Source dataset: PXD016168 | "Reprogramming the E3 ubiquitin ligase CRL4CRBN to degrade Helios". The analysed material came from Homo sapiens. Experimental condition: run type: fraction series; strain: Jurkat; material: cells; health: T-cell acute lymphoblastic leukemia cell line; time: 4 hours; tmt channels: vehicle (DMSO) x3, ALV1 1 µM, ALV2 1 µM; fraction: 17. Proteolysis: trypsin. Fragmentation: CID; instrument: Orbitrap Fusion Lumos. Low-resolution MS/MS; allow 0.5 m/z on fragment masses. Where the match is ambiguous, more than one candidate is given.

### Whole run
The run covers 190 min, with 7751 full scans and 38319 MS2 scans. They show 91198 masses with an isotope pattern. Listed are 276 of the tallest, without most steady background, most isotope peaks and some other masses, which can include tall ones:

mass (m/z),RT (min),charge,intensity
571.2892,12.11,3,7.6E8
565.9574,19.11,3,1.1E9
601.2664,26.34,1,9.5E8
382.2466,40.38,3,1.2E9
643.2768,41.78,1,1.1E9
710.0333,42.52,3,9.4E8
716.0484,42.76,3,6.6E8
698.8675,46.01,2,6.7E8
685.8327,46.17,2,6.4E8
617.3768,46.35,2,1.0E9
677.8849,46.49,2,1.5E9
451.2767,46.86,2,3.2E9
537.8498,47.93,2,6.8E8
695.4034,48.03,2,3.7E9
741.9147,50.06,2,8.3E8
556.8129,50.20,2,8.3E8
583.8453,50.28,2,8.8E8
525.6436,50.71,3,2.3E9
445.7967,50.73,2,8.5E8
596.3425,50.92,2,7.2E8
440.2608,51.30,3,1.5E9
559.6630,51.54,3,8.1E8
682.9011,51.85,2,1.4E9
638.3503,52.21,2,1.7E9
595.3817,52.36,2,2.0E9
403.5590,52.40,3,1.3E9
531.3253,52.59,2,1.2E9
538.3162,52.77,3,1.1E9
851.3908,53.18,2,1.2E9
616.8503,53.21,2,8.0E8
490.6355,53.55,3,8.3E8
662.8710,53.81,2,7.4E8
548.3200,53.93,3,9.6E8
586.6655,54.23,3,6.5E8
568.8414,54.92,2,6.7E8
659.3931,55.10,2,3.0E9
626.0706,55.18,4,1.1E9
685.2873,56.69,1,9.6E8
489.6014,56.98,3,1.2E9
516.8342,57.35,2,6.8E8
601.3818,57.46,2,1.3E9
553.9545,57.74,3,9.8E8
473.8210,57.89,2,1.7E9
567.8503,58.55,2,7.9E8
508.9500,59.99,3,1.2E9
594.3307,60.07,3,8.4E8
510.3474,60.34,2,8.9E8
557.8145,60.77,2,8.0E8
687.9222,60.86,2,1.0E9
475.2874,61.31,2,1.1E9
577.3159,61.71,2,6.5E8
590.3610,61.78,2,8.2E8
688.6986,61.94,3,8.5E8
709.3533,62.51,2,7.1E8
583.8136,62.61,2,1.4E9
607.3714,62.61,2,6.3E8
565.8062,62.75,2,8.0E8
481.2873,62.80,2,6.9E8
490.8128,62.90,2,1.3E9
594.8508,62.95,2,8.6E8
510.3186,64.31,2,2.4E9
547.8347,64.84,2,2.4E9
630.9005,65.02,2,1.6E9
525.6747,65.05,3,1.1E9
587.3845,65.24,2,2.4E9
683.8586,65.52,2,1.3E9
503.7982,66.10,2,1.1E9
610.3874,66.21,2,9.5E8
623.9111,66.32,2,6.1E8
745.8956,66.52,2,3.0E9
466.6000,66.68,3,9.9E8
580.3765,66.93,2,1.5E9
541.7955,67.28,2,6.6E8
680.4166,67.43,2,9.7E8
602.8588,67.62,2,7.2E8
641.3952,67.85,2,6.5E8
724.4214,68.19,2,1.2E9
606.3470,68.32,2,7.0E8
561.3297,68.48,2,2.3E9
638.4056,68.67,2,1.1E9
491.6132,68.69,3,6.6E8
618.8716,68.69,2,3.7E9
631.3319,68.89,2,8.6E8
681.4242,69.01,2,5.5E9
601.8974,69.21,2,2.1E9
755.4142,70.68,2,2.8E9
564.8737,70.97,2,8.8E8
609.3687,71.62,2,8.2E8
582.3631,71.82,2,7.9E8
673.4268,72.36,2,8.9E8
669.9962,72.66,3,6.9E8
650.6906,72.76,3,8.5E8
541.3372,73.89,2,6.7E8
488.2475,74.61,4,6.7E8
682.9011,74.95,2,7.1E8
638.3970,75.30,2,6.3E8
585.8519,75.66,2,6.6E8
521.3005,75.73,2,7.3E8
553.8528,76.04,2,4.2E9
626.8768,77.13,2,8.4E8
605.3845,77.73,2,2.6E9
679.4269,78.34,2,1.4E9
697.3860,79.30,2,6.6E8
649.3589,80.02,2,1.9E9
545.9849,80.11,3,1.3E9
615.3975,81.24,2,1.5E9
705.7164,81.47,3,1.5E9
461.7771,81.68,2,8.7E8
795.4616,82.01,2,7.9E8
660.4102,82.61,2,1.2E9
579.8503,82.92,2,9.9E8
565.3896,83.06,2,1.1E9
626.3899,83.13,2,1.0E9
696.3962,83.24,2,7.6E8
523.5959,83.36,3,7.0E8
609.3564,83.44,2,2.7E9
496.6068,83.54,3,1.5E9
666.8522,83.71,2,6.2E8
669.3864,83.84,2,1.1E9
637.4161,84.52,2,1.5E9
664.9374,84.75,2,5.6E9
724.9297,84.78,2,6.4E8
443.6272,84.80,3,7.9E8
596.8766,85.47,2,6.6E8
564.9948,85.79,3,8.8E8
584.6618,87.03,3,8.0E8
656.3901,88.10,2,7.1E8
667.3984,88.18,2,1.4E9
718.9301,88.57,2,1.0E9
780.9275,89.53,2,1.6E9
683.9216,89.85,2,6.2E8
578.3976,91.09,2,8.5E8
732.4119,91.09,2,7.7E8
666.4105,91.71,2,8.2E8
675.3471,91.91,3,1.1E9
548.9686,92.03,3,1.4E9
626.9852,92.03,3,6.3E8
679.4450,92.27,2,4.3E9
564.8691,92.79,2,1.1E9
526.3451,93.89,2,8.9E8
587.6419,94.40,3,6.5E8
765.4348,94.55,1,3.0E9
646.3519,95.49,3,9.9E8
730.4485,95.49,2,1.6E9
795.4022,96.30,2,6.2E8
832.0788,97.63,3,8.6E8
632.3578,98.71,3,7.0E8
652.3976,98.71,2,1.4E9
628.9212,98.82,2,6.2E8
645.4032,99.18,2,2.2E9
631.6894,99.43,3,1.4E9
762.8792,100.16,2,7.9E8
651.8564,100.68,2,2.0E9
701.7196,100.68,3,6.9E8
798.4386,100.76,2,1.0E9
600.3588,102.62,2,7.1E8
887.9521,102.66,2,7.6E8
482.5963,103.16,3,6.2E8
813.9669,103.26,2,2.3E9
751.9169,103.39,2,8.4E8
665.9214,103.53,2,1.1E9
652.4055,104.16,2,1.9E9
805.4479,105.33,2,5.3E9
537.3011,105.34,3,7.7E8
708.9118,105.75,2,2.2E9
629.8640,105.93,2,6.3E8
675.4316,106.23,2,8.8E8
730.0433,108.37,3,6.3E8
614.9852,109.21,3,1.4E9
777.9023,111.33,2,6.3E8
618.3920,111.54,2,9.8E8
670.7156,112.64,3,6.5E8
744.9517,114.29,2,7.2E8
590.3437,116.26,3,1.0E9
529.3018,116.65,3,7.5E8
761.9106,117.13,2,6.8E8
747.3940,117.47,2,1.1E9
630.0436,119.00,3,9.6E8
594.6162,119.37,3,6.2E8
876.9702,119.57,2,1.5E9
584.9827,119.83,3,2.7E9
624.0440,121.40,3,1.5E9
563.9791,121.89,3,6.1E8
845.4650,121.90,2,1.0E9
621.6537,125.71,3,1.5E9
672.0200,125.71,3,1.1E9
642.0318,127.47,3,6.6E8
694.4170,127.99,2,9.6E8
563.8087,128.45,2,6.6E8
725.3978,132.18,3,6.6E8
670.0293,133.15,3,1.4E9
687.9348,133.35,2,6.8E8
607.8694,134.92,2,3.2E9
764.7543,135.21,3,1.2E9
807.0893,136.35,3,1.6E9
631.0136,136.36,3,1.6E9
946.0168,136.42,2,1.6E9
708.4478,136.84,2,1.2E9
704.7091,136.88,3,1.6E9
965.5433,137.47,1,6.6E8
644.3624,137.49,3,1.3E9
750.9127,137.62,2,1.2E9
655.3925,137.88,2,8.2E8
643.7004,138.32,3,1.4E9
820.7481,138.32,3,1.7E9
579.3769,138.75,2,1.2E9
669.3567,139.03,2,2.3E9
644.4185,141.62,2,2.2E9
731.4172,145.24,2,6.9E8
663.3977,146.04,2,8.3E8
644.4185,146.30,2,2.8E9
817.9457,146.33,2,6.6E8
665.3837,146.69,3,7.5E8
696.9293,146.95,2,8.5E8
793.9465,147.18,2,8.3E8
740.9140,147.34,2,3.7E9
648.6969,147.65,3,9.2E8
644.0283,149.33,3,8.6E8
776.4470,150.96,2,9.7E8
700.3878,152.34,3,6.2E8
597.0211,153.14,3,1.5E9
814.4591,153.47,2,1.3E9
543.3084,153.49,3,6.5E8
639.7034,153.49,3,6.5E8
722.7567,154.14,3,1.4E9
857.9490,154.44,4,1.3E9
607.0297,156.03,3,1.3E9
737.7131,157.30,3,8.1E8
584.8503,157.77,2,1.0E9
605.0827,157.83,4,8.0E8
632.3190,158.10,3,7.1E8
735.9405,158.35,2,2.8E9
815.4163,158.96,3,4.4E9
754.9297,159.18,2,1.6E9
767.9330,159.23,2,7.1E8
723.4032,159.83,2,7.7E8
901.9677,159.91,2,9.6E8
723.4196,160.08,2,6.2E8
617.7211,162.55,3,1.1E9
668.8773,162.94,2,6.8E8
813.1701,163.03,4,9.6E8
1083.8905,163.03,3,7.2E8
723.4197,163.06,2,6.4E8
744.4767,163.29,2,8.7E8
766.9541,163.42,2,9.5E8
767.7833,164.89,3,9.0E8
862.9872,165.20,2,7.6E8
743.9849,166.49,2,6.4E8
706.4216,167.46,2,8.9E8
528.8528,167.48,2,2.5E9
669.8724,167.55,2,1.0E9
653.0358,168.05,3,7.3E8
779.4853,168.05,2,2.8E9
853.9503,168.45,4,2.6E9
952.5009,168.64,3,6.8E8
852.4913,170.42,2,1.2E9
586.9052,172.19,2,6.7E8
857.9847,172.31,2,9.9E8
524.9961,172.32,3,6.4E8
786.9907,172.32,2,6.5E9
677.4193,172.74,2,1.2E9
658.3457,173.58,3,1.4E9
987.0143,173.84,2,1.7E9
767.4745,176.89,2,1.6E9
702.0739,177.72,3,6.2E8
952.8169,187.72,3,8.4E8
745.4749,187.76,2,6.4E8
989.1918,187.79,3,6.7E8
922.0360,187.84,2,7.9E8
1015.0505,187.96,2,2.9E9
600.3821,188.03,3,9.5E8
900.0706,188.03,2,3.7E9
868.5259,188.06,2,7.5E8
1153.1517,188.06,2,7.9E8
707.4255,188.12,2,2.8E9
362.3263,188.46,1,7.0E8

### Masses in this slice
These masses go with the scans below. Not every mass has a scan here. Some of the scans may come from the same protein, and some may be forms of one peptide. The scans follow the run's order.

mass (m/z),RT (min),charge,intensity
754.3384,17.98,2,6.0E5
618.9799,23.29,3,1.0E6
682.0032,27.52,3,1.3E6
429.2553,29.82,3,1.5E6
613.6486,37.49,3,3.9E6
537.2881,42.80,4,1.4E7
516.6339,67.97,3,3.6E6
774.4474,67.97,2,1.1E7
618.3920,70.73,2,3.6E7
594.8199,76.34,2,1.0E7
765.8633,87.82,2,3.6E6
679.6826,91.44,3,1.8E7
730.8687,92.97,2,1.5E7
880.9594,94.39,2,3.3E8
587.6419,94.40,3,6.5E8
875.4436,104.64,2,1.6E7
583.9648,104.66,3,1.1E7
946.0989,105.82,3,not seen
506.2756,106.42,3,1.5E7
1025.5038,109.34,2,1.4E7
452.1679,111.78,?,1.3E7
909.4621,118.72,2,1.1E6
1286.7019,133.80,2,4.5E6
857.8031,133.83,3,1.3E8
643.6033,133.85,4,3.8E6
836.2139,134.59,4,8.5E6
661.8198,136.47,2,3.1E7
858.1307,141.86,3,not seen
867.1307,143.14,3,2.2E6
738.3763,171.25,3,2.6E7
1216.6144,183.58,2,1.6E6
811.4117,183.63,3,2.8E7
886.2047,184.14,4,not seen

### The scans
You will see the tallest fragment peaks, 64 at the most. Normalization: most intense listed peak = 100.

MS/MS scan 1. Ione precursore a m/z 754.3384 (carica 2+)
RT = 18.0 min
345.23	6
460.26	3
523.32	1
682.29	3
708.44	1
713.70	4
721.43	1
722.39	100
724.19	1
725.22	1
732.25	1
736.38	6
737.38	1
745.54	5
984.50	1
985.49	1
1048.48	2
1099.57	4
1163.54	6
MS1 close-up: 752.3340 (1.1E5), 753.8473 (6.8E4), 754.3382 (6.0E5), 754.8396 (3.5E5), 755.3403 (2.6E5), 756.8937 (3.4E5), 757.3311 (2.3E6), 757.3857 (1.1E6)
Peak identities: {"345.23": "b1", "460.26": "b2", "523.32": "y4", "745.54": "prec-18(2+)", "985.49": "b6", "1163.54": "y9"}
Putative IDs:
  [TMT6plex]-N[Deamidated]DM[Oxidation]TYNYANR - 0.85
  other - 0.15

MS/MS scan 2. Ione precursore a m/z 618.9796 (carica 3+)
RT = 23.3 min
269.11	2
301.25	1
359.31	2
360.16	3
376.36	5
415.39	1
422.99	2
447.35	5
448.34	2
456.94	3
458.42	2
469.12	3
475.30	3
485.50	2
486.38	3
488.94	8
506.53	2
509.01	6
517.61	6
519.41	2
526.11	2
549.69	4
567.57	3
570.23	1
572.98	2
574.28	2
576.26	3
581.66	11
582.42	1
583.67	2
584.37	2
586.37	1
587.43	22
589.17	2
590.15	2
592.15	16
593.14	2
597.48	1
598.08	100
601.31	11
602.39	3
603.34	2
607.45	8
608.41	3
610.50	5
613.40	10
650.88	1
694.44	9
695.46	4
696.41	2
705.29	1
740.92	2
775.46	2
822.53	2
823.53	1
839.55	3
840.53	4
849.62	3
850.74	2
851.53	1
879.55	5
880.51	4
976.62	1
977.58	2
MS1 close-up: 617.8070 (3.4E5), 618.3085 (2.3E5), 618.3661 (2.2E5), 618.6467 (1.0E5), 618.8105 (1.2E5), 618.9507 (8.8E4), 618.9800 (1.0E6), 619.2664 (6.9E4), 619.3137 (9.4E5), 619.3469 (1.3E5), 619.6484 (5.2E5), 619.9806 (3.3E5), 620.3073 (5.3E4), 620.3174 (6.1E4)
Peak identities: {"376.36": "y1", "447.35": "y2", "448.34": "y2 iso1", "488.94": "b6(2+)", "581.66": "b8(2+)", "607.45": "y3", "608.41": "y3 iso1", "613.40": "prec-18(3+)", "694.44": "y4", "695.46": "y4 iso1", "822.53": "y5", "839.55": "b5", "879.55": "y6"}
Putative IDs:
  [TMT6plex]-YLM[Oxidation]GEHGQSC[Carbamidomethyl]AK[TMT6plex] - 0.99

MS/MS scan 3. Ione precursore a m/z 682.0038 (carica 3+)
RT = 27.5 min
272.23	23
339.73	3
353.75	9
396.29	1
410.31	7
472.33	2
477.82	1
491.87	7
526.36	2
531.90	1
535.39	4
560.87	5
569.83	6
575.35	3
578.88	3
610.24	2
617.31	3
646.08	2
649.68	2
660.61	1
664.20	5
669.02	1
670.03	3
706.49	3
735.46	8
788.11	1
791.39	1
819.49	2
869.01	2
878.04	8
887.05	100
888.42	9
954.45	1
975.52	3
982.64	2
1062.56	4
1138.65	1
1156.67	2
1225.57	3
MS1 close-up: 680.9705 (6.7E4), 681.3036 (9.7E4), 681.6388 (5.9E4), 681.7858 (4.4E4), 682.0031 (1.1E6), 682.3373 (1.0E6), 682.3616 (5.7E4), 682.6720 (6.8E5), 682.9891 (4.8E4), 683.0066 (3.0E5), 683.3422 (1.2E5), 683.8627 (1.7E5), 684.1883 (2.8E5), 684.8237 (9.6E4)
Peak identities: {"272.23": "y2", "353.75": "b5(2+)", "410.31": "b6(2+)", "472.33": "b3", "491.87": "b7(2+)", "526.36": "b8-18(2+)", "535.39": "b8(2+)", "569.83": "b9-18(2+)", "575.35": "y5", "578.88": "b9(2+)", "670.03": "y12(2+)", "706.49": "b5", "735.46": "b12(2+)", "791.39": "y7", "819.49": "b6", "878.04": "b15-18(2+)", "887.05": "b15(2+)", "888.42": "y8", "975.52": "y9", "982.64": "b7", "1062.56": "y10", "1156.67": "b9", "1225.57": "y11"}
Putative IDs:
  [TMT6plex]-ANGPHLYSSPTDSTDPR - 0.99

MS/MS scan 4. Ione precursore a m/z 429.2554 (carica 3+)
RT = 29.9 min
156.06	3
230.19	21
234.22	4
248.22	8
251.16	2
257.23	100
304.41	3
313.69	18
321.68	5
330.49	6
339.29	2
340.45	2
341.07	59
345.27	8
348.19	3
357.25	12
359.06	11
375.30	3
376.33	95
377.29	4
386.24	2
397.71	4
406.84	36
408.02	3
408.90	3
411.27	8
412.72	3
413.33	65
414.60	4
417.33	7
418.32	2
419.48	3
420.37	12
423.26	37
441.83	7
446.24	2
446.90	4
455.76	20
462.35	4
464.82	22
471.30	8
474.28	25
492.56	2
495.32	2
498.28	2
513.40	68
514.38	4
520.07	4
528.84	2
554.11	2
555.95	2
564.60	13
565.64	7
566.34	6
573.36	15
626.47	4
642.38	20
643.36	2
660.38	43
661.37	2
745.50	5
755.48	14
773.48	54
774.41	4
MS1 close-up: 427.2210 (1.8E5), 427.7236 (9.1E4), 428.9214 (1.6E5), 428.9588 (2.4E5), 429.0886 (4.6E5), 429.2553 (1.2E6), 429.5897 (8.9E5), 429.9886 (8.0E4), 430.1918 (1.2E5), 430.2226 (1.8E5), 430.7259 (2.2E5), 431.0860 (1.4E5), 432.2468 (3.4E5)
Peak identities: {"257.23": "y2(2+)", "313.69": "y3(2+)", "345.27": "b1", "357.25": "y4(2+)", "376.33": "y1", "377.29": "y1 iso1", "406.84": "y5(2+)", "423.26": "prec-18(3+)", "455.76": "b6(2+)", "471.30": "y6(2+)", "474.28": "b2", "513.40": "y2", "514.38": "y2 iso1", "573.36": "b3", "626.47": "y3", "642.38": "b4-18", "643.36": "b4-18 iso1", "660.38": "b4", "661.37": "b4 iso1", "755.48": "b5-18", "773.48": "b5", "774.41": "b5 iso1"}
Putative IDs:
  [TMT6plex]-DEVSLHK[TMT6plex] - 0.99

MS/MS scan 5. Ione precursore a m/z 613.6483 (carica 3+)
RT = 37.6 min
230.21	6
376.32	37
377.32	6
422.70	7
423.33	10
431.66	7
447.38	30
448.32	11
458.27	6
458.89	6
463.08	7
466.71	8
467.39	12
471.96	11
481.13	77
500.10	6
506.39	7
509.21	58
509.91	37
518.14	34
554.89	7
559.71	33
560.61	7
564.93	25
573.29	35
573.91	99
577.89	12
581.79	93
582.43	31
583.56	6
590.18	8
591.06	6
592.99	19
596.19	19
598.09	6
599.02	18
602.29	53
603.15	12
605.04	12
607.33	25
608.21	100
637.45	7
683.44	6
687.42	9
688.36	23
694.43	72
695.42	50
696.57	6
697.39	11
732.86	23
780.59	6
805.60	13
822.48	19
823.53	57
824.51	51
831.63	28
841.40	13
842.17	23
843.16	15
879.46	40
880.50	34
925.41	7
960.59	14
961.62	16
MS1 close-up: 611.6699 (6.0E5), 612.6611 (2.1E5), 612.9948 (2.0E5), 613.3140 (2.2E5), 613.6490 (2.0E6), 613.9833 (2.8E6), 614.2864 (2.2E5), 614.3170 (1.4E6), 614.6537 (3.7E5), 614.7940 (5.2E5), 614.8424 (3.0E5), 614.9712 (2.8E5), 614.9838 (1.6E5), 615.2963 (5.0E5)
Relative to scan 2, this peptide measures about 15.99 Da lighter. Shared peaks include scan 2's y1, y2, y3, y5 and y6. Shifted by that mass, divided by the ion's charge: that scan's b5 to 823.53, b6(2+) to 481.13.
Peak identities: {"376.32": "y1", "377.32": "y1 iso1", "447.38": "y2", "448.32": "y2 iso1", "471.96": "b6-18(2+)", "481.13": "b6(2+)", "506.39": "b2", "509.21": "b7(2+) or y7(2+)", "573.29": "y8(2+) or b8(2+)", "592.99": "y9-18(2+)", "602.29": "y9(2+)", "607.33": "y3", "637.45": "b3", "694.43": "y4 or b4", "822.48": "y5", "823.53": "b5", "879.46": "y6", "960.59": "b6"}
Putative IDs:
  [TMT6plex]-YLMGEHGQSC[Carbamidomethyl]AK[TMT6plex] - 0.99

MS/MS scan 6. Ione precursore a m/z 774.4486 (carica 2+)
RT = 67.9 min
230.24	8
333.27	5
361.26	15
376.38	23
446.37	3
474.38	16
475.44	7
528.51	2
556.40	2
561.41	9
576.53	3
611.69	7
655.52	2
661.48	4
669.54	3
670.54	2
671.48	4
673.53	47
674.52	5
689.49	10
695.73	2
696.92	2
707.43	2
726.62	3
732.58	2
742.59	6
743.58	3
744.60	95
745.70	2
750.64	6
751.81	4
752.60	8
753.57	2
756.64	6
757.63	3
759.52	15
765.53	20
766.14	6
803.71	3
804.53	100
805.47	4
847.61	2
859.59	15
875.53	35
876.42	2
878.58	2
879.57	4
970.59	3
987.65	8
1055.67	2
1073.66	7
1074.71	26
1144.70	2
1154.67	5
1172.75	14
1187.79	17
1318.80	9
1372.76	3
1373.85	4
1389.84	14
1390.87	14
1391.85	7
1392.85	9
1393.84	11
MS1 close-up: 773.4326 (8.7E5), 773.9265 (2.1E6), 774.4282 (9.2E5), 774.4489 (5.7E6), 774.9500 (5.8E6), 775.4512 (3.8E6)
Peak identities: {"333.27": "a1", "361.26": "b1", "376.38": "y1", "446.37": "a2", "474.38": "b2", "475.44": "y2", "561.41": "b3", "576.53": "y3", "655.52": "y4-18", "661.48": "a4", "671.48": "b4-18", "673.53": "y4", "674.52": "y4 iso1", "689.49": "b4", "726.62": "y5-18", "744.60": "y5", "745.70": "y5 iso1", "765.53": "prec-18(2+)", "804.53": "b5", "805.47": "b5 iso1", "847.61": "a6", "859.59": "y6", "875.53": "b6", "876.42": "b6 iso1", "970.59": "y7-17", "987.65": "y7", "1055.67": "b8-18", "1073.66": "b8", "1074.71": "y8", "1144.70": "a9", "1154.67": "b9-18", "1172.75": "b9", "1187.79": "y9"}
Putative IDs:
  [TMT6plex]-MLSQDAPTVK[TMT6plex] - 0.99

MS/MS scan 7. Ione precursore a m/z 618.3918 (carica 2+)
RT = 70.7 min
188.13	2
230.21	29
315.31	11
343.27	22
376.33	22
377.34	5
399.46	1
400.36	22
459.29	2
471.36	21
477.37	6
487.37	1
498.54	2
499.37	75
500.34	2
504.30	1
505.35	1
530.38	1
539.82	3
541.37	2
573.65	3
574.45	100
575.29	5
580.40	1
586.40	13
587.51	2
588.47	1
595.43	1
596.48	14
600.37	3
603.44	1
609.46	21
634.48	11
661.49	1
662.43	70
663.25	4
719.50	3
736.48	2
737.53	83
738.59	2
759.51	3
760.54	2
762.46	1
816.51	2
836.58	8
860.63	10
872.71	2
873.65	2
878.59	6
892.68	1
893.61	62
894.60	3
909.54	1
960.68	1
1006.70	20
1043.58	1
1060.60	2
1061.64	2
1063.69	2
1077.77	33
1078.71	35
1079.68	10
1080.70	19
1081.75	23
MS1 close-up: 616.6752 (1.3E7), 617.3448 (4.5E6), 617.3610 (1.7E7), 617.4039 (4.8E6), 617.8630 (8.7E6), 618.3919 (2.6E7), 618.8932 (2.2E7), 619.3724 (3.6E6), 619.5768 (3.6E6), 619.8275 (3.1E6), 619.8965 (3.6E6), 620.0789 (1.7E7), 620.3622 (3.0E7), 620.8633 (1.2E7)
Peak identities: {"315.31": "a1", "343.27": "b1", "376.33": "y1", "377.34": "y1 iso1", "400.36": "b2", "471.36": "a3", "477.37": "y2", "499.37": "b3", "500.34": "b3 iso1", "574.45": "y3", "575.29": "y3 iso1", "609.46": "prec-18(2+)", "634.48": "a4", "662.43": "b4", "663.25": "b4 iso1", "719.50": "y4-18", "737.53": "y4", "738.59": "y4 iso1", "759.51": "b5", "760.54": "b5 iso1", "836.58": "y5", "860.63": "b6", "893.61": "y6", "894.60": "y6 iso1"}
Putative IDs:
  [TMT6plex]-LGVYPTK[TMT6plex] - 0.99

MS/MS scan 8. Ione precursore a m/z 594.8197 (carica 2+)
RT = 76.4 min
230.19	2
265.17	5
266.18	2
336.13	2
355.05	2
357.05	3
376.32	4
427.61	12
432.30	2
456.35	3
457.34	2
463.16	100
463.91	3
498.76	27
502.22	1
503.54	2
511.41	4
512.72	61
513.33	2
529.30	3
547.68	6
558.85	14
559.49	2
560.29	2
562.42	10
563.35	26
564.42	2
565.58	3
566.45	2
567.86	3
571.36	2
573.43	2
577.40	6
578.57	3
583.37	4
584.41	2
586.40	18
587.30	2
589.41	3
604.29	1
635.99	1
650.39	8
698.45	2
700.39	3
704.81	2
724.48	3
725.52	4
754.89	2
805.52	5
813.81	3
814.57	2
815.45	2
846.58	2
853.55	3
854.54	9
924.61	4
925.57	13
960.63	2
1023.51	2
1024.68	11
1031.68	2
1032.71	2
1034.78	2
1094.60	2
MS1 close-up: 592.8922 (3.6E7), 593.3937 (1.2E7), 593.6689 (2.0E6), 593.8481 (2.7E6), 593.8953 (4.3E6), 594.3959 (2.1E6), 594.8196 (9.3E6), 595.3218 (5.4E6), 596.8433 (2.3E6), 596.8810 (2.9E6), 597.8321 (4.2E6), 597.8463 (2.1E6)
Peak identities: {"265.17": "y2", "336.13": "y3", "427.61": "b5(2+)", "456.35": "b2", "463.16": "b6(2+)", "512.72": "b7(2+)", "565.58": "a3", "724.48": "b4", "853.55": "b5", "924.61": "b6", "1023.51": "b7"}
Putative IDs:
  [TMT6plex]-ILHMEAVM[Oxidation] - 0.90

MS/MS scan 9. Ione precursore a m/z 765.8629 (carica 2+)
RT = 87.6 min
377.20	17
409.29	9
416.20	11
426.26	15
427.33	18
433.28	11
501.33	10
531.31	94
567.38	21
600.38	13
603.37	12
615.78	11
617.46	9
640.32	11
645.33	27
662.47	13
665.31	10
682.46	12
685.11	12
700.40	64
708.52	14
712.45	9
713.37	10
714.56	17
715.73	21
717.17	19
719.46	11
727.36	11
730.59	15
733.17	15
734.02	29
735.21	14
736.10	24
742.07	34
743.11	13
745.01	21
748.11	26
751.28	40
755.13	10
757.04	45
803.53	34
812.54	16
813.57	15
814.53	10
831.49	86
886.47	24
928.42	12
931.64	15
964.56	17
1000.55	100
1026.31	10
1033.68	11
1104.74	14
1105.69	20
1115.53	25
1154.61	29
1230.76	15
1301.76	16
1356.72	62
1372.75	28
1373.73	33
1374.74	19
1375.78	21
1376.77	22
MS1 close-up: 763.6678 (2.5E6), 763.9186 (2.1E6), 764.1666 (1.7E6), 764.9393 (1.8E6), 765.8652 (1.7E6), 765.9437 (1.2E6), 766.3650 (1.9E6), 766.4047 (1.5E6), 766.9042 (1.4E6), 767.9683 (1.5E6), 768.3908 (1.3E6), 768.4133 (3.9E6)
Peak identities: {"377.20": "y3", "416.20": "b1", "531.31": "b2", "603.37": "y5", "617.46": "a3", "645.33": "b3", "700.40": "y6", "757.04": "prec-18(2+)", "803.53": "a4", "831.49": "b4", "886.47": "y7", "928.42": "b5", "1000.55": "y8", "1115.53": "y9", "1154.61": "b7", "1356.72": "b9"}
Putative IDs:
  [TMT6plex]-WDNWPPESDR - 0.99

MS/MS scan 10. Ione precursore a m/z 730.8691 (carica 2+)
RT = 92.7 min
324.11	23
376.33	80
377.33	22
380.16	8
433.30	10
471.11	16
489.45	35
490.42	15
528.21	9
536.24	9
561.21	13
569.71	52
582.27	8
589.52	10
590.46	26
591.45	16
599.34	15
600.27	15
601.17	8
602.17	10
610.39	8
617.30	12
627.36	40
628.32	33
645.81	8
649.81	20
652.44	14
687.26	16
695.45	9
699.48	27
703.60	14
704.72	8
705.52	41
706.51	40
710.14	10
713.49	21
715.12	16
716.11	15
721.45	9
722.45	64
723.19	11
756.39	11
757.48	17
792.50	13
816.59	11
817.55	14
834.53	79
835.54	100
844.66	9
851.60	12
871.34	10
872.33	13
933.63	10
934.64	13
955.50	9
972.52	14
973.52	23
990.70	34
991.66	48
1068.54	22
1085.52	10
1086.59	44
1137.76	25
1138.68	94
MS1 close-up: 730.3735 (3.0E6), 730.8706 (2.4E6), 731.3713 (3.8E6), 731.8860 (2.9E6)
Peak identities: {"324.11": "b2", "376.33": "y1", "377.33": "y1 iso1", "471.11": "b3", "489.45": "y2", "490.42": "y2 iso1", "528.21": "b4", "569.71": "y8(2+)", "590.46": "y3", "599.34": "a5", "610.39": "b5-17", "627.36": "b5", "705.52": "y4", "756.39": "b6", "816.59": "y5-18", "817.55": "y5-17", "834.53": "y5", "871.34": "b7", "933.63": "y6", "972.52": "b8", "990.70": "y7", "1085.52": "b9", "1137.76": "y8"}
Putative IDs:
  YC[Carbamidomethyl]FGVEDTLK[TMT6plex] - 0.99

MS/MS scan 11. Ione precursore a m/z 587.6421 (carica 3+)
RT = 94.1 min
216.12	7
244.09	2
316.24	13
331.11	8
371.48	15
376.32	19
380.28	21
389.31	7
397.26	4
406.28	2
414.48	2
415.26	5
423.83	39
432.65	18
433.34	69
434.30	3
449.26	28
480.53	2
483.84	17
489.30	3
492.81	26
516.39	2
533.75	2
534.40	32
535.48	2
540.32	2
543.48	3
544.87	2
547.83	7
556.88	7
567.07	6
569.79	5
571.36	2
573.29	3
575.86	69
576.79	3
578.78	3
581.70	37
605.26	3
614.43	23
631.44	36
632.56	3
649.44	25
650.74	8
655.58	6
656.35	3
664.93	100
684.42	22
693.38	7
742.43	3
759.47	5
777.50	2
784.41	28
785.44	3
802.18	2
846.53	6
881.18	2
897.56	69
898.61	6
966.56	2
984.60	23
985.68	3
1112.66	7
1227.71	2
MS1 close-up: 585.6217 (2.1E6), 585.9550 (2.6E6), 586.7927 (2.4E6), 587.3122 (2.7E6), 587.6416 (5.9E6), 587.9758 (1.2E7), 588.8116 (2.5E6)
Peak identities: {"376.32": "y1", "380.28": "y5-18(2+)", "389.31": "y5(2+)", "423.83": "y6-18(2+)", "432.65": "y6(2+)", "433.34": "y2", "434.30": "y2 iso1", "449.26": "b5(2+)", "483.84": "b6-18(2+)", "489.30": "y7(2+)", "492.81": "b6(2+)", "516.39": "y3-18", "534.40": "y3", "535.48": "y3 iso1", "540.32": "b2", "544.87": "y8-18(2+)", "547.83": "b7-18(2+)", "556.88": "b7(2+)", "581.70": "prec-18(3+)", "614.43": "b8(2+)", "631.44": "y4-18", "632.56": "y4-18 iso1", "649.44": "y4", "664.93": "b9(2+)", "684.42": "b10-18(2+)", "693.38": "b10(2+)", "759.47": "y5-18", "777.50": "y5", "784.41": "b4", "785.44": "b4 iso1", "846.53": "y6-18", "897.56": "b5", "898.61": "b5 iso1", "966.56": "b6-18", "984.60": "b6", "985.68": "b6 iso1", "1112.66": "b7", "1227.71": "b8"}
Putative IDs:
  [TMT6plex]-YFDEISQDTGK[TMT6plex] - 0.99

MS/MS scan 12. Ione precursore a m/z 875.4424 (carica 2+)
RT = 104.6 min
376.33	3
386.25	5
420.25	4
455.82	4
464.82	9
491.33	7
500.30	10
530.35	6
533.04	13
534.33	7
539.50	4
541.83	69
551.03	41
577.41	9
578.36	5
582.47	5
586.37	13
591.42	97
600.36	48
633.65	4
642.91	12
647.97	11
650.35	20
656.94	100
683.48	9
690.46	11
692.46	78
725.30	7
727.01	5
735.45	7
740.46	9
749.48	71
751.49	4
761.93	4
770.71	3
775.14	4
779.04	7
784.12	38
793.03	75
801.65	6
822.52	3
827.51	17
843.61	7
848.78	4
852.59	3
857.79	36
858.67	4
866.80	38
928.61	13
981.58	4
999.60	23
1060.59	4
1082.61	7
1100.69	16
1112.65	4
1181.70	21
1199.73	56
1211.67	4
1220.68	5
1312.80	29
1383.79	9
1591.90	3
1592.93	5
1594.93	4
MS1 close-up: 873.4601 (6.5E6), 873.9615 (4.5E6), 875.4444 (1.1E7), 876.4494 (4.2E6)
Peak identities: {"420.25": "y4-18", "500.30": "b7(2+)", "530.35": "b3", "534.33": "y5-17", "551.03": "b8(2+)", "600.36": "b9(2+)", "647.97": "b10-18(2+)", "650.35": "y6", "656.94": "b10(2+)", "683.48": "b11-18(2+)", "690.46": "b4", "692.46": "b11(2+)", "740.46": "b12-18(2+)", "749.48": "b12(2+)", "751.49": "y7", "793.03": "b13(2+)", "822.52": "y8", "827.51": "b5", "866.80": "prec-18(2+)", "928.61": "b6", "981.58": "b7-18", "999.60": "b7", "1060.59": "y10", "1082.61": "b8-18", "1100.69": "b8", "1181.70": "b9-18", "1199.73": "b9", "1220.68": "y11", "1312.80": "b10", "1383.79": "b11"}
Putative IDs:
  [TMT6plex]-NSVC[Carbamidomethyl]HTATVIANSF - 0.99

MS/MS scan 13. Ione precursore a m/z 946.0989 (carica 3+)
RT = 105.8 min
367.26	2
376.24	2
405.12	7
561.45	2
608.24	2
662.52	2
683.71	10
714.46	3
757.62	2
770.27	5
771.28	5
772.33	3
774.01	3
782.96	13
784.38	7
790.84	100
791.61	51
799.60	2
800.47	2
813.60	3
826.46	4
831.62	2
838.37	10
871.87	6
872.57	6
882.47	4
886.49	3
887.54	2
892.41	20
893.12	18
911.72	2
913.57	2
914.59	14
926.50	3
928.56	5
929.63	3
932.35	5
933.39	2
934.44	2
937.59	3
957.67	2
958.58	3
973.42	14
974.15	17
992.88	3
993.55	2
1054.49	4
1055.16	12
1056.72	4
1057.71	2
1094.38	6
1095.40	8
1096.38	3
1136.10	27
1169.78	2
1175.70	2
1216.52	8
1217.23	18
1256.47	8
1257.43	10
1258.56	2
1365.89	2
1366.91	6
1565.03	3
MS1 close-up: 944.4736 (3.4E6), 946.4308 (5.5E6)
Peak identities: none made
Putative IDs: no reliable match

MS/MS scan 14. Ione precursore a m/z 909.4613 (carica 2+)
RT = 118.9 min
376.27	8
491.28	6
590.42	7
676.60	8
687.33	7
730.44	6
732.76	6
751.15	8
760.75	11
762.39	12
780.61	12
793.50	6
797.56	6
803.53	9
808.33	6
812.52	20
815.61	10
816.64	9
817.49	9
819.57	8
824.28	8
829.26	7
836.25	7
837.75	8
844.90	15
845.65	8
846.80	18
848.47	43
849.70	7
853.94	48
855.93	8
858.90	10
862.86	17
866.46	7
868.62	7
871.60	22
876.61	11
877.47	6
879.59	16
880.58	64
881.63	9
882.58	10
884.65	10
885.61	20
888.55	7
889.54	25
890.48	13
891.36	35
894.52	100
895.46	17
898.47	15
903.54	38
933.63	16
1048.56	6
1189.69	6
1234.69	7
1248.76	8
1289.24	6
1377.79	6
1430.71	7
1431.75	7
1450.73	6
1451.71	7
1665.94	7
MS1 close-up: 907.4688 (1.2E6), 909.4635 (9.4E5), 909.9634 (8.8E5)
Peak identities: none made
Putative IDs: no peptide assigned

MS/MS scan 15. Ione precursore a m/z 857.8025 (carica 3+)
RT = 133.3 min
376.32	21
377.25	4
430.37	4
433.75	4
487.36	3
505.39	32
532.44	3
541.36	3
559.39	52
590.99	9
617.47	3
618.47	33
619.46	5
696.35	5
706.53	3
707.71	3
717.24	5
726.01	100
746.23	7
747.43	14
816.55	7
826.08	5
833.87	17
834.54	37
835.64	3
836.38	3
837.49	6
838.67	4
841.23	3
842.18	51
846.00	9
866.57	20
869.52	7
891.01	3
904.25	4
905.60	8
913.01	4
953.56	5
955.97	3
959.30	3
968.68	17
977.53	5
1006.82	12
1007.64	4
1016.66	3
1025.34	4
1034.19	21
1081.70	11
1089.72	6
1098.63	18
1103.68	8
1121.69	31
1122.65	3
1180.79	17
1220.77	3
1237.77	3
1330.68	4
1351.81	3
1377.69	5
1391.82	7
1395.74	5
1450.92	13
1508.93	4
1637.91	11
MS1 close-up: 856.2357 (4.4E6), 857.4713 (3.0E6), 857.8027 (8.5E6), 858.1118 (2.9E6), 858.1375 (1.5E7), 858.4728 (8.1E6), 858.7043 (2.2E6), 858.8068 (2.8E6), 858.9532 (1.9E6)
Peak identities: {"376.32": "y1", "377.25": "y1 iso1", "430.37": "b2", "487.36": "y2-18", "505.39": "y2", "559.39": "b3", "590.99": "b9(2+)", "618.47": "y3", "696.35": "y11(2+)", "726.01": "b12(2+)", "746.23": "y12(2+)", "747.43": "y4", "816.55": "y5-18", "833.87": "b14(2+)", "834.54": "y5", "835.64": "y5 iso1", "866.57": "b6", "869.52": "b15(2+)", "905.60": "y6", "913.01": "b16(2+)", "953.56": "b7", "968.68": "b17-18(2+)", "977.53": "b17(2+)", "1006.82": "y7 or y17(2+)", "1034.19": "b18(2+)", "1081.70": "b8", "1089.72": "b19-18(2+)", "1098.63": "b19(2+)", "1103.68": "y8-18", "1121.69": "y8", "1122.65": "y8 iso1", "1180.79": "b9", "1220.77": "y9", "1237.77": "b10", "1351.81": "b11", "1391.82": "y11", "1450.92": "b12"}
Putative IDs:
  [TMT6plex]-TVEPPISQVGNVDTASELEK[TMT6plex] - 0.99

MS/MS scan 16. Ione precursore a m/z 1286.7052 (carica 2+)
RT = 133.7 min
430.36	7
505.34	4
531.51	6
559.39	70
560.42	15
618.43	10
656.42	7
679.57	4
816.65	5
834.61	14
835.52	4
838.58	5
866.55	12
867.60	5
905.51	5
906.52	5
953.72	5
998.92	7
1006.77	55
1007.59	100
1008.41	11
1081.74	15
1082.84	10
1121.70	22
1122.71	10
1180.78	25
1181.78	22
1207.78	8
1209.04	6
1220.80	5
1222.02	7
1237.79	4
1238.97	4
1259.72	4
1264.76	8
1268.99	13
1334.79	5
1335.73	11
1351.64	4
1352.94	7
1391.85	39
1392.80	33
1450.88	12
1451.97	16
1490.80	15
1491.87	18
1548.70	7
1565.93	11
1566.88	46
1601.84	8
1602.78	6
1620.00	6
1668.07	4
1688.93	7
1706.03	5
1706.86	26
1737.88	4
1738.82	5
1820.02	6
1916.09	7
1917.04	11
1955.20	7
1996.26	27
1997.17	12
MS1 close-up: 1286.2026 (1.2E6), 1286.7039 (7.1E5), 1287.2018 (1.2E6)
Peak identities: {"430.36": "b2", "505.34": "y2", "531.51": "a3", "559.39": "b3", "560.42": "b3 iso1", "618.43": "y3", "656.42": "b4", "816.65": "y5-18", "834.61": "y5", "835.52": "y5 iso1", "838.58": "a6", "866.55": "b6", "867.60": "b6 iso1", "905.51": "y6", "953.72": "b7", "1006.77": "y7", "1007.59": "y17(2+)", "1081.74": "b8", "1082.84": "b8 iso1", "1121.70": "y8", "1122.71": "y8 iso1", "1180.78": "b9", "1181.78": "b9 iso1", "1237.79": "b10", "1334.79": "b11-18", "1335.73": "y10", "1352.94": "b11", "1392.80": "y11", "1451.97": "b12", "1491.87": "y12", "1566.88": "b13", "1601.84": "y13-18", "1602.78": "y13-18 iso1", "1620.00": "y13", "1668.07": "b14", "1688.93": "y14-18", "1706.86": "y14", "1820.02": "y15", "1917.04": "y16", "1955.20": "b17"}
Putative IDs:
  [TMT6plex]-TVEPPISQVGN[Deamidated]VDTASELEK[TMT6plex] - 0.40
  [TMT6plex]-TVEPPISQVGNVDTASELEK[TMT6plex] via the M+1 peak - 0.35
  [TMT6plex]-TVEPPISQ[Deamidated]VGNVDTASELEK[TMT6plex] - 0.10
Deamidation and a 13C precursor both add about 1 Da.

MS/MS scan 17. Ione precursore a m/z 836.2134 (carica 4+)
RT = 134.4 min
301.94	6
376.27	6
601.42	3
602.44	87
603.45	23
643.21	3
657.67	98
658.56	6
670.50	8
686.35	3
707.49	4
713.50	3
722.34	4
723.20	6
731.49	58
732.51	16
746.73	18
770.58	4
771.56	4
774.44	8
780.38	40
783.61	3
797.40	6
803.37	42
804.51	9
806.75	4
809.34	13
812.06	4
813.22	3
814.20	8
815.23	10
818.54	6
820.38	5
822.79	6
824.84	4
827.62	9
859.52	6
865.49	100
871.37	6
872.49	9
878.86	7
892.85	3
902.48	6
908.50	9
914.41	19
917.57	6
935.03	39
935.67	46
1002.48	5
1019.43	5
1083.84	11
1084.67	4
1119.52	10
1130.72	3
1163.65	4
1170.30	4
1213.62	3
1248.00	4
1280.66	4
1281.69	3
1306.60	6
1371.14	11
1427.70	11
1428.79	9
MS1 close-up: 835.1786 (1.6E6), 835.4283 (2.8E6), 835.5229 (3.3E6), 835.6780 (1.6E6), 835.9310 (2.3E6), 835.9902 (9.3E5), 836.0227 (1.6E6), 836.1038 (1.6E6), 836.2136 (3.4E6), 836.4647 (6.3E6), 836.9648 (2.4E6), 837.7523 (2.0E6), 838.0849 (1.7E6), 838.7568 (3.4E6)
Peak identities: {"376.27": "y1", "602.44": "y3 or b4", "657.67": "b9(2+)", "713.50": "y4-18", "731.49": "y4", "732.51": "y4 iso1", "814.20": "b12(2+)", "917.57": "y6", "935.03": "b14(2+)", "1083.84": "b17(2+)", "1119.52": "b18(2+)", "1371.14": "y22(2+) or b23(2+)"}
Putative IDs:
  [TMT6plex]-GVSEAAVLK[TMT6plex]PSEELPAEATSSVEPEK[TMT6plex] - 0.90

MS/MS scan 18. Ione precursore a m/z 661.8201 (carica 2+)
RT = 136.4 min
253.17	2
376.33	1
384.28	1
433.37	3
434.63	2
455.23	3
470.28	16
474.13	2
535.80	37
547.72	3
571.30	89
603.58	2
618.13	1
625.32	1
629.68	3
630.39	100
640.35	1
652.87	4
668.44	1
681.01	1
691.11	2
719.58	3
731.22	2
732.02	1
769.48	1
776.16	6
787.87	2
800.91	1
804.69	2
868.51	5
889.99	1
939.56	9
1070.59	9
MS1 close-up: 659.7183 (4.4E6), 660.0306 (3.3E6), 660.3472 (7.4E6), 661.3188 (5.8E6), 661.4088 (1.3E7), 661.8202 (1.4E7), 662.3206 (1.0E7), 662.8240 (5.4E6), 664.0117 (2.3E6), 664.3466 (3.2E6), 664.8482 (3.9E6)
Peak identities: {"253.17": "y2", "455.23": "y4", "652.87": "prec-18(2+)", "769.48": "b5", "868.51": "b6", "939.56": "b7", "1070.59": "b8"}
Putative IDs:
  [TMT6plex]-SGMYTVAMAY - 0.90

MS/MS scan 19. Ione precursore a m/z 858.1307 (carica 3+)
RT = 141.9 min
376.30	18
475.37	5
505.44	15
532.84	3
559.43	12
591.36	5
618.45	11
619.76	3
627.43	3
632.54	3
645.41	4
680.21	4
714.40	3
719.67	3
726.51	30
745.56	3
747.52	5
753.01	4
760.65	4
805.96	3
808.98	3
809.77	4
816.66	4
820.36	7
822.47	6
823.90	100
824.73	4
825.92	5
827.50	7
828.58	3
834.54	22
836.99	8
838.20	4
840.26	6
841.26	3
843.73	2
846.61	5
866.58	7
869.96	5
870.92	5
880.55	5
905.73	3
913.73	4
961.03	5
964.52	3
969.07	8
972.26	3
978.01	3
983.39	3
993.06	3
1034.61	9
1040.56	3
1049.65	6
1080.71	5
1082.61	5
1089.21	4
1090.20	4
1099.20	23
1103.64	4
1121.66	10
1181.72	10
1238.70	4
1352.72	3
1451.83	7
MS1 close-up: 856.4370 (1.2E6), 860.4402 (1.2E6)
Compared with scan 15, this peptide measures about 0.98 Da heavier. The peaks in common include scan 15's b17(2+), b18(2+), y1, y2, y3, y4, y5 and y8.
Peak identities: {"376.30": "y1", "505.44": "y2", "559.43": "b3", "618.45": "y3", "726.51": "b12(2+)", "747.52": "y4", "834.54": "y5", "866.58": "b6", "913.73": "b16(2+)", "969.07": "b17-18(2+)", "978.01": "b17(2+)", "1034.61": "b18(2+)", "1082.61": "b8", "1099.20": "b19(2+)", "1103.64": "y8-18", "1121.66": "y8", "1181.72": "b9", "1238.70": "b10", "1352.72": "b11", "1451.83": "b12"}
Putative IDs:
  [TMT6plex]-TVEPPISQ[Deamidated]VGNVDTASELEK[TMT6plex] - 0.95

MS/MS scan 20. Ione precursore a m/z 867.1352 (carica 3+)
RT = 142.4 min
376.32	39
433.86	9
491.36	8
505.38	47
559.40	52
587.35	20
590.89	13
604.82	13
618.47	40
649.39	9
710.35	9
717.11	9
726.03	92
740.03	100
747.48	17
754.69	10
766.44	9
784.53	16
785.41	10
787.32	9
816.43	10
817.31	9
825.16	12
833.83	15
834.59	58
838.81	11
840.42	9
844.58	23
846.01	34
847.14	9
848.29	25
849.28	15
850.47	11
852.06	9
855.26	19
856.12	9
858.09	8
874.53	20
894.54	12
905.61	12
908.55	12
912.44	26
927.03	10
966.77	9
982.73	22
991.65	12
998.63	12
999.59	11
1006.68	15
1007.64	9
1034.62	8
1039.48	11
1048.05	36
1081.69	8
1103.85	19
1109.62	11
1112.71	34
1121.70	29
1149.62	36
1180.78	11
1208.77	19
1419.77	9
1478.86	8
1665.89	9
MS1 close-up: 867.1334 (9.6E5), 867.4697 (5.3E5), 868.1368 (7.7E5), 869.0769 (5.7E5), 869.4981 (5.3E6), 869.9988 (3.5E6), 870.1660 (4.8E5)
Peak identities: none made
Putative IDs: not identified

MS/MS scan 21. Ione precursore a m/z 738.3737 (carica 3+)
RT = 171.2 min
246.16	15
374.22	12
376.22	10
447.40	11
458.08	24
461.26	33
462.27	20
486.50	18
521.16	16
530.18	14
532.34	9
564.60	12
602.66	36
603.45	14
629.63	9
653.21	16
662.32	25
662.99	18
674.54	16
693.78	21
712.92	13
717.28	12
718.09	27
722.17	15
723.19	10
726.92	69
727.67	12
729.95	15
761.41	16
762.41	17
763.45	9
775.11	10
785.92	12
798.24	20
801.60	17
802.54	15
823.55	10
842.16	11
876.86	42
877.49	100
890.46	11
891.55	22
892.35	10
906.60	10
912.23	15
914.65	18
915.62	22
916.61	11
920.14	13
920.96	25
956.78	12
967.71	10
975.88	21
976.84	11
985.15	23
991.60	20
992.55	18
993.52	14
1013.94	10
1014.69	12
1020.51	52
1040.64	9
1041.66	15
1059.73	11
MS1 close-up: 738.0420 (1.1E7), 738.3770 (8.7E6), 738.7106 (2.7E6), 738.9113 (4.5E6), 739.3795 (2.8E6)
Peak identities: none made
Putative IDs: unassigned

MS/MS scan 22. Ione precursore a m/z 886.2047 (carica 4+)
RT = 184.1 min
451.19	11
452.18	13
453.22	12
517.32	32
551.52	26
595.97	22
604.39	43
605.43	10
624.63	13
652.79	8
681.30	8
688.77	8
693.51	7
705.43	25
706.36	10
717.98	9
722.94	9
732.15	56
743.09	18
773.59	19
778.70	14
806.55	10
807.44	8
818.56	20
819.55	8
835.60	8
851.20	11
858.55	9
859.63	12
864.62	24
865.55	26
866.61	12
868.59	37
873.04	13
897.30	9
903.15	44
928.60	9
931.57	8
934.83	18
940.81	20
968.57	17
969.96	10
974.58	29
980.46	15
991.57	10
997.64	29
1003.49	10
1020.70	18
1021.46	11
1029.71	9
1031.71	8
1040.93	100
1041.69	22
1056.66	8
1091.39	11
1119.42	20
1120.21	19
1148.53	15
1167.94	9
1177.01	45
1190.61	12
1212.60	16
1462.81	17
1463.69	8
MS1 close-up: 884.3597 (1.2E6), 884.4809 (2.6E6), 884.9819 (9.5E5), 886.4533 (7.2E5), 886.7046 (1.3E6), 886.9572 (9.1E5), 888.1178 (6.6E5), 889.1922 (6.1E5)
Peak identities: {"517.32": "y5", "604.39": "y6", "605.43": "y6 iso1", "652.79": "b14(2+)", "693.51": "b5", "705.43": "y7", "706.36": "y7 iso1", "732.15": "b16(2+)", "743.09": "y14(2+)", "818.56": "y8", "819.55": "y8 iso1", "835.60": "b18-18(2+)", "864.62": "b8", "931.57": "y9", "1029.71": "b22(2+)", "1040.93": "y20(2+)", "1091.39": "y21(2+)", "1177.01": "y24(2+)", "1190.61": "b12", "1462.81": "b16", "1463.69": "b16 iso1"}
Putative IDs:
  [TMT6plex]-FGAMGGGGPSAAGGGTPQPTATPTLNQLLTSPSSAR - 0.90

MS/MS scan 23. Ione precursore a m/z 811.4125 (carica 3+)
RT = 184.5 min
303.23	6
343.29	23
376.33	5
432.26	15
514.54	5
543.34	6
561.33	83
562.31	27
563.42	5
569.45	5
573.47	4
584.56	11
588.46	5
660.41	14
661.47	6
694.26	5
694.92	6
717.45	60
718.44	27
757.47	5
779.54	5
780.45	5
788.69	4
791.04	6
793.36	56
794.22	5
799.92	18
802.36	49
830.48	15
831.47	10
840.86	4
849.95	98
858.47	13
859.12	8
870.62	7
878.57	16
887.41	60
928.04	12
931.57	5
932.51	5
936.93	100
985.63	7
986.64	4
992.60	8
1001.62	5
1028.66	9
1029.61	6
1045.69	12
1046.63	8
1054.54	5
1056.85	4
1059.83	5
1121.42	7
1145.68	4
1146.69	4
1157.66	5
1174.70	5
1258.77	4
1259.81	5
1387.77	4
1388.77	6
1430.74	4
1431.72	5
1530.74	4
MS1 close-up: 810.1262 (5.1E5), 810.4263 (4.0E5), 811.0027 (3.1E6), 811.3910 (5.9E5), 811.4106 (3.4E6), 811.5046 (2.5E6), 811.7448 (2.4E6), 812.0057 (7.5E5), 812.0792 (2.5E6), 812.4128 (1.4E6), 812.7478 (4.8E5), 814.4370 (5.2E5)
Peak identities: {"303.23": "y2", "343.29": "b1", "432.26": "y3", "543.34": "y4-18", "561.33": "y4", "562.31": "y4 iso1", "569.45": "b3", "660.41": "y5", "661.47": "y5 iso1", "717.45": "y6", "718.44": "y6 iso1", "757.47": "b5", "802.36": "b12(2+)", "830.48": "y7", "858.47": "b13(2+)", "870.62": "b6", "887.41": "b14(2+)", "931.57": "y8", "932.51": "y16(2+)", "936.93": "b15(2+)", "985.63": "b7", "986.64": "b7 iso1", "1028.66": "y9-17", "1029.61": "y9-17 iso1", "1045.69": "y18(2+) or y9", "1145.68": "b8", "1174.70": "y10", "1258.77": "b9", "1387.77": "b10", "1430.74": "y12-17"}
Putative IDs:
  [TMT6plex]-IPETSLDC[Carbamidomethyl]LENTLGVEEQR - 0.99

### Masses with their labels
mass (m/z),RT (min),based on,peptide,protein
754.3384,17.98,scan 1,[TMT6plex]-N[Deamidated]DM[Oxidation]TYNYANR,ARID1A
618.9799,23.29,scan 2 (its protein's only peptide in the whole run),[TMT6plex]-YLM[Oxidation]GEHGQSC[Carbamidomethyl]AK[TMT6plex],PPM1D (rests on one peptide)
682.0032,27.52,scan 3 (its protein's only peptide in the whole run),[TMT6plex]-ANGPHLYSSPTDSTDPR,PHF12 (rests on one peptide)
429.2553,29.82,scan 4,[TMT6plex]-DEVSLHK[TMT6plex],RNF20
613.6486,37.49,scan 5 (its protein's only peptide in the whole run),[TMT6plex]-YLMGEHGQSC[Carbamidomethyl]AK[TMT6plex],PPM1D (rests on one peptide)
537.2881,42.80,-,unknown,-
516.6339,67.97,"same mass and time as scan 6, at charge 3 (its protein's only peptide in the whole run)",[TMT6plex]-MLSQDAPTVK[TMT6plex],NBN (rests on one peptide)
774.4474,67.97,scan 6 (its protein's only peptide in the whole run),[TMT6plex]-MLSQDAPTVK[TMT6plex],NBN (rests on one peptide)
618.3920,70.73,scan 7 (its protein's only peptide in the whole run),[TMT6plex]-LGVYPTK[TMT6plex],NSMCE3 (rests on one peptide)
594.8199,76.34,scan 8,[TMT6plex]-ILHMEAVM[Oxidation],INTS1
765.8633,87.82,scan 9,[TMT6plex]-WDNWPPESDR,INTS1
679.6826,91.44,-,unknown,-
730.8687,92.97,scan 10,YC[Carbamidomethyl]FGVEDTLK[TMT6plex],ETF1
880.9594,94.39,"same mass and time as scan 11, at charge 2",[TMT6plex]-YFDEISQDTGK[TMT6plex],ETF1
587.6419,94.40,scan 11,[TMT6plex]-YFDEISQDTGK[TMT6plex],ETF1
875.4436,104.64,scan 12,[TMT6plex]-NSVC[Carbamidomethyl]HTATVIANSF,PSMD1
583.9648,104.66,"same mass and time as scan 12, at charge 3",[TMT6plex]-NSVC[Carbamidomethyl]HTATVIANSF,PSMD1
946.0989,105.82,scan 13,unknown,-
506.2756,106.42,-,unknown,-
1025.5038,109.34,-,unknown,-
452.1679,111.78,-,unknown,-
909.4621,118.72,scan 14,unknown,-
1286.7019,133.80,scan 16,[TMT6plex]-TVEPPISQVGN[Deamidated]VDTASELEK[TMT6plex] (uncertain),SCAF4
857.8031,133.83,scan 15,[TMT6plex]-TVEPPISQVGNVDTASELEK[TMT6plex],SCAF4
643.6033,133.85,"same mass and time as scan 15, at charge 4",[TMT6plex]-TVEPPISQVGNVDTASELEK[TMT6plex],SCAF4
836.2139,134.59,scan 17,[TMT6plex]-GVSEAAVLK[TMT6plex]PSEELPAEATSSVEPEK[TMT6plex],SCAF4
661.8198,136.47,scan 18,[TMT6plex]-SGMYTVAMAY,PSMD1
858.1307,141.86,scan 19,[TMT6plex]-TVEPPISQ[Deamidated]VGNVDTASELEK[TMT6plex],SCAF4
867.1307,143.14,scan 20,unknown,-
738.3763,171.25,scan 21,unknown,-
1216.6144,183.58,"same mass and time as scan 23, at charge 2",[TMT6plex]-IPETSLDC[Carbamidomethyl]LENTLGVEEQR,DNMBP
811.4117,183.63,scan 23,[TMT6plex]-IPETSLDC[Carbamidomethyl]LENTLGVEEQR,DNMBP
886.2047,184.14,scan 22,[TMT6plex]-FGAMGGGGPSAAGGGTPQPTATPTLNQLLTSPSSAR,ARID1A

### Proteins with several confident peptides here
- Scans 1 and 22: 2 peptides of AT-rich interactive domain-containing protein 1A (ARID1A, O14497). These scans cover residues 271-306 and 1502-1511 of its 2285 residues.
- Scans 8 and 9: 2 peptides of Integrator complex subunit 1 (INTS1, Q8N201). These scans cover residues 627-636 and 2183-2190 of its 2190 residues.
- Scans 10 and 11: 2 peptides of Eukaryotic peptide chain release factor subunit 1 (ETF1, P62495). These scans cover residues 290-310 of its 437 residues.
- Scans 12 and 18: 2 peptides of 26S proteasome non-ATPase regulatory subunit 1 (PSMD1, Q99460). These scans cover residues 362-375 and 581-590 of its 953 residues.
- Scans 15, 16, 17 and 19: 2 peptides of SR-related and CTD-associated factor 4 (SCAF4, O95104). These scans cover residues 1092-1137 of its 1147 residues.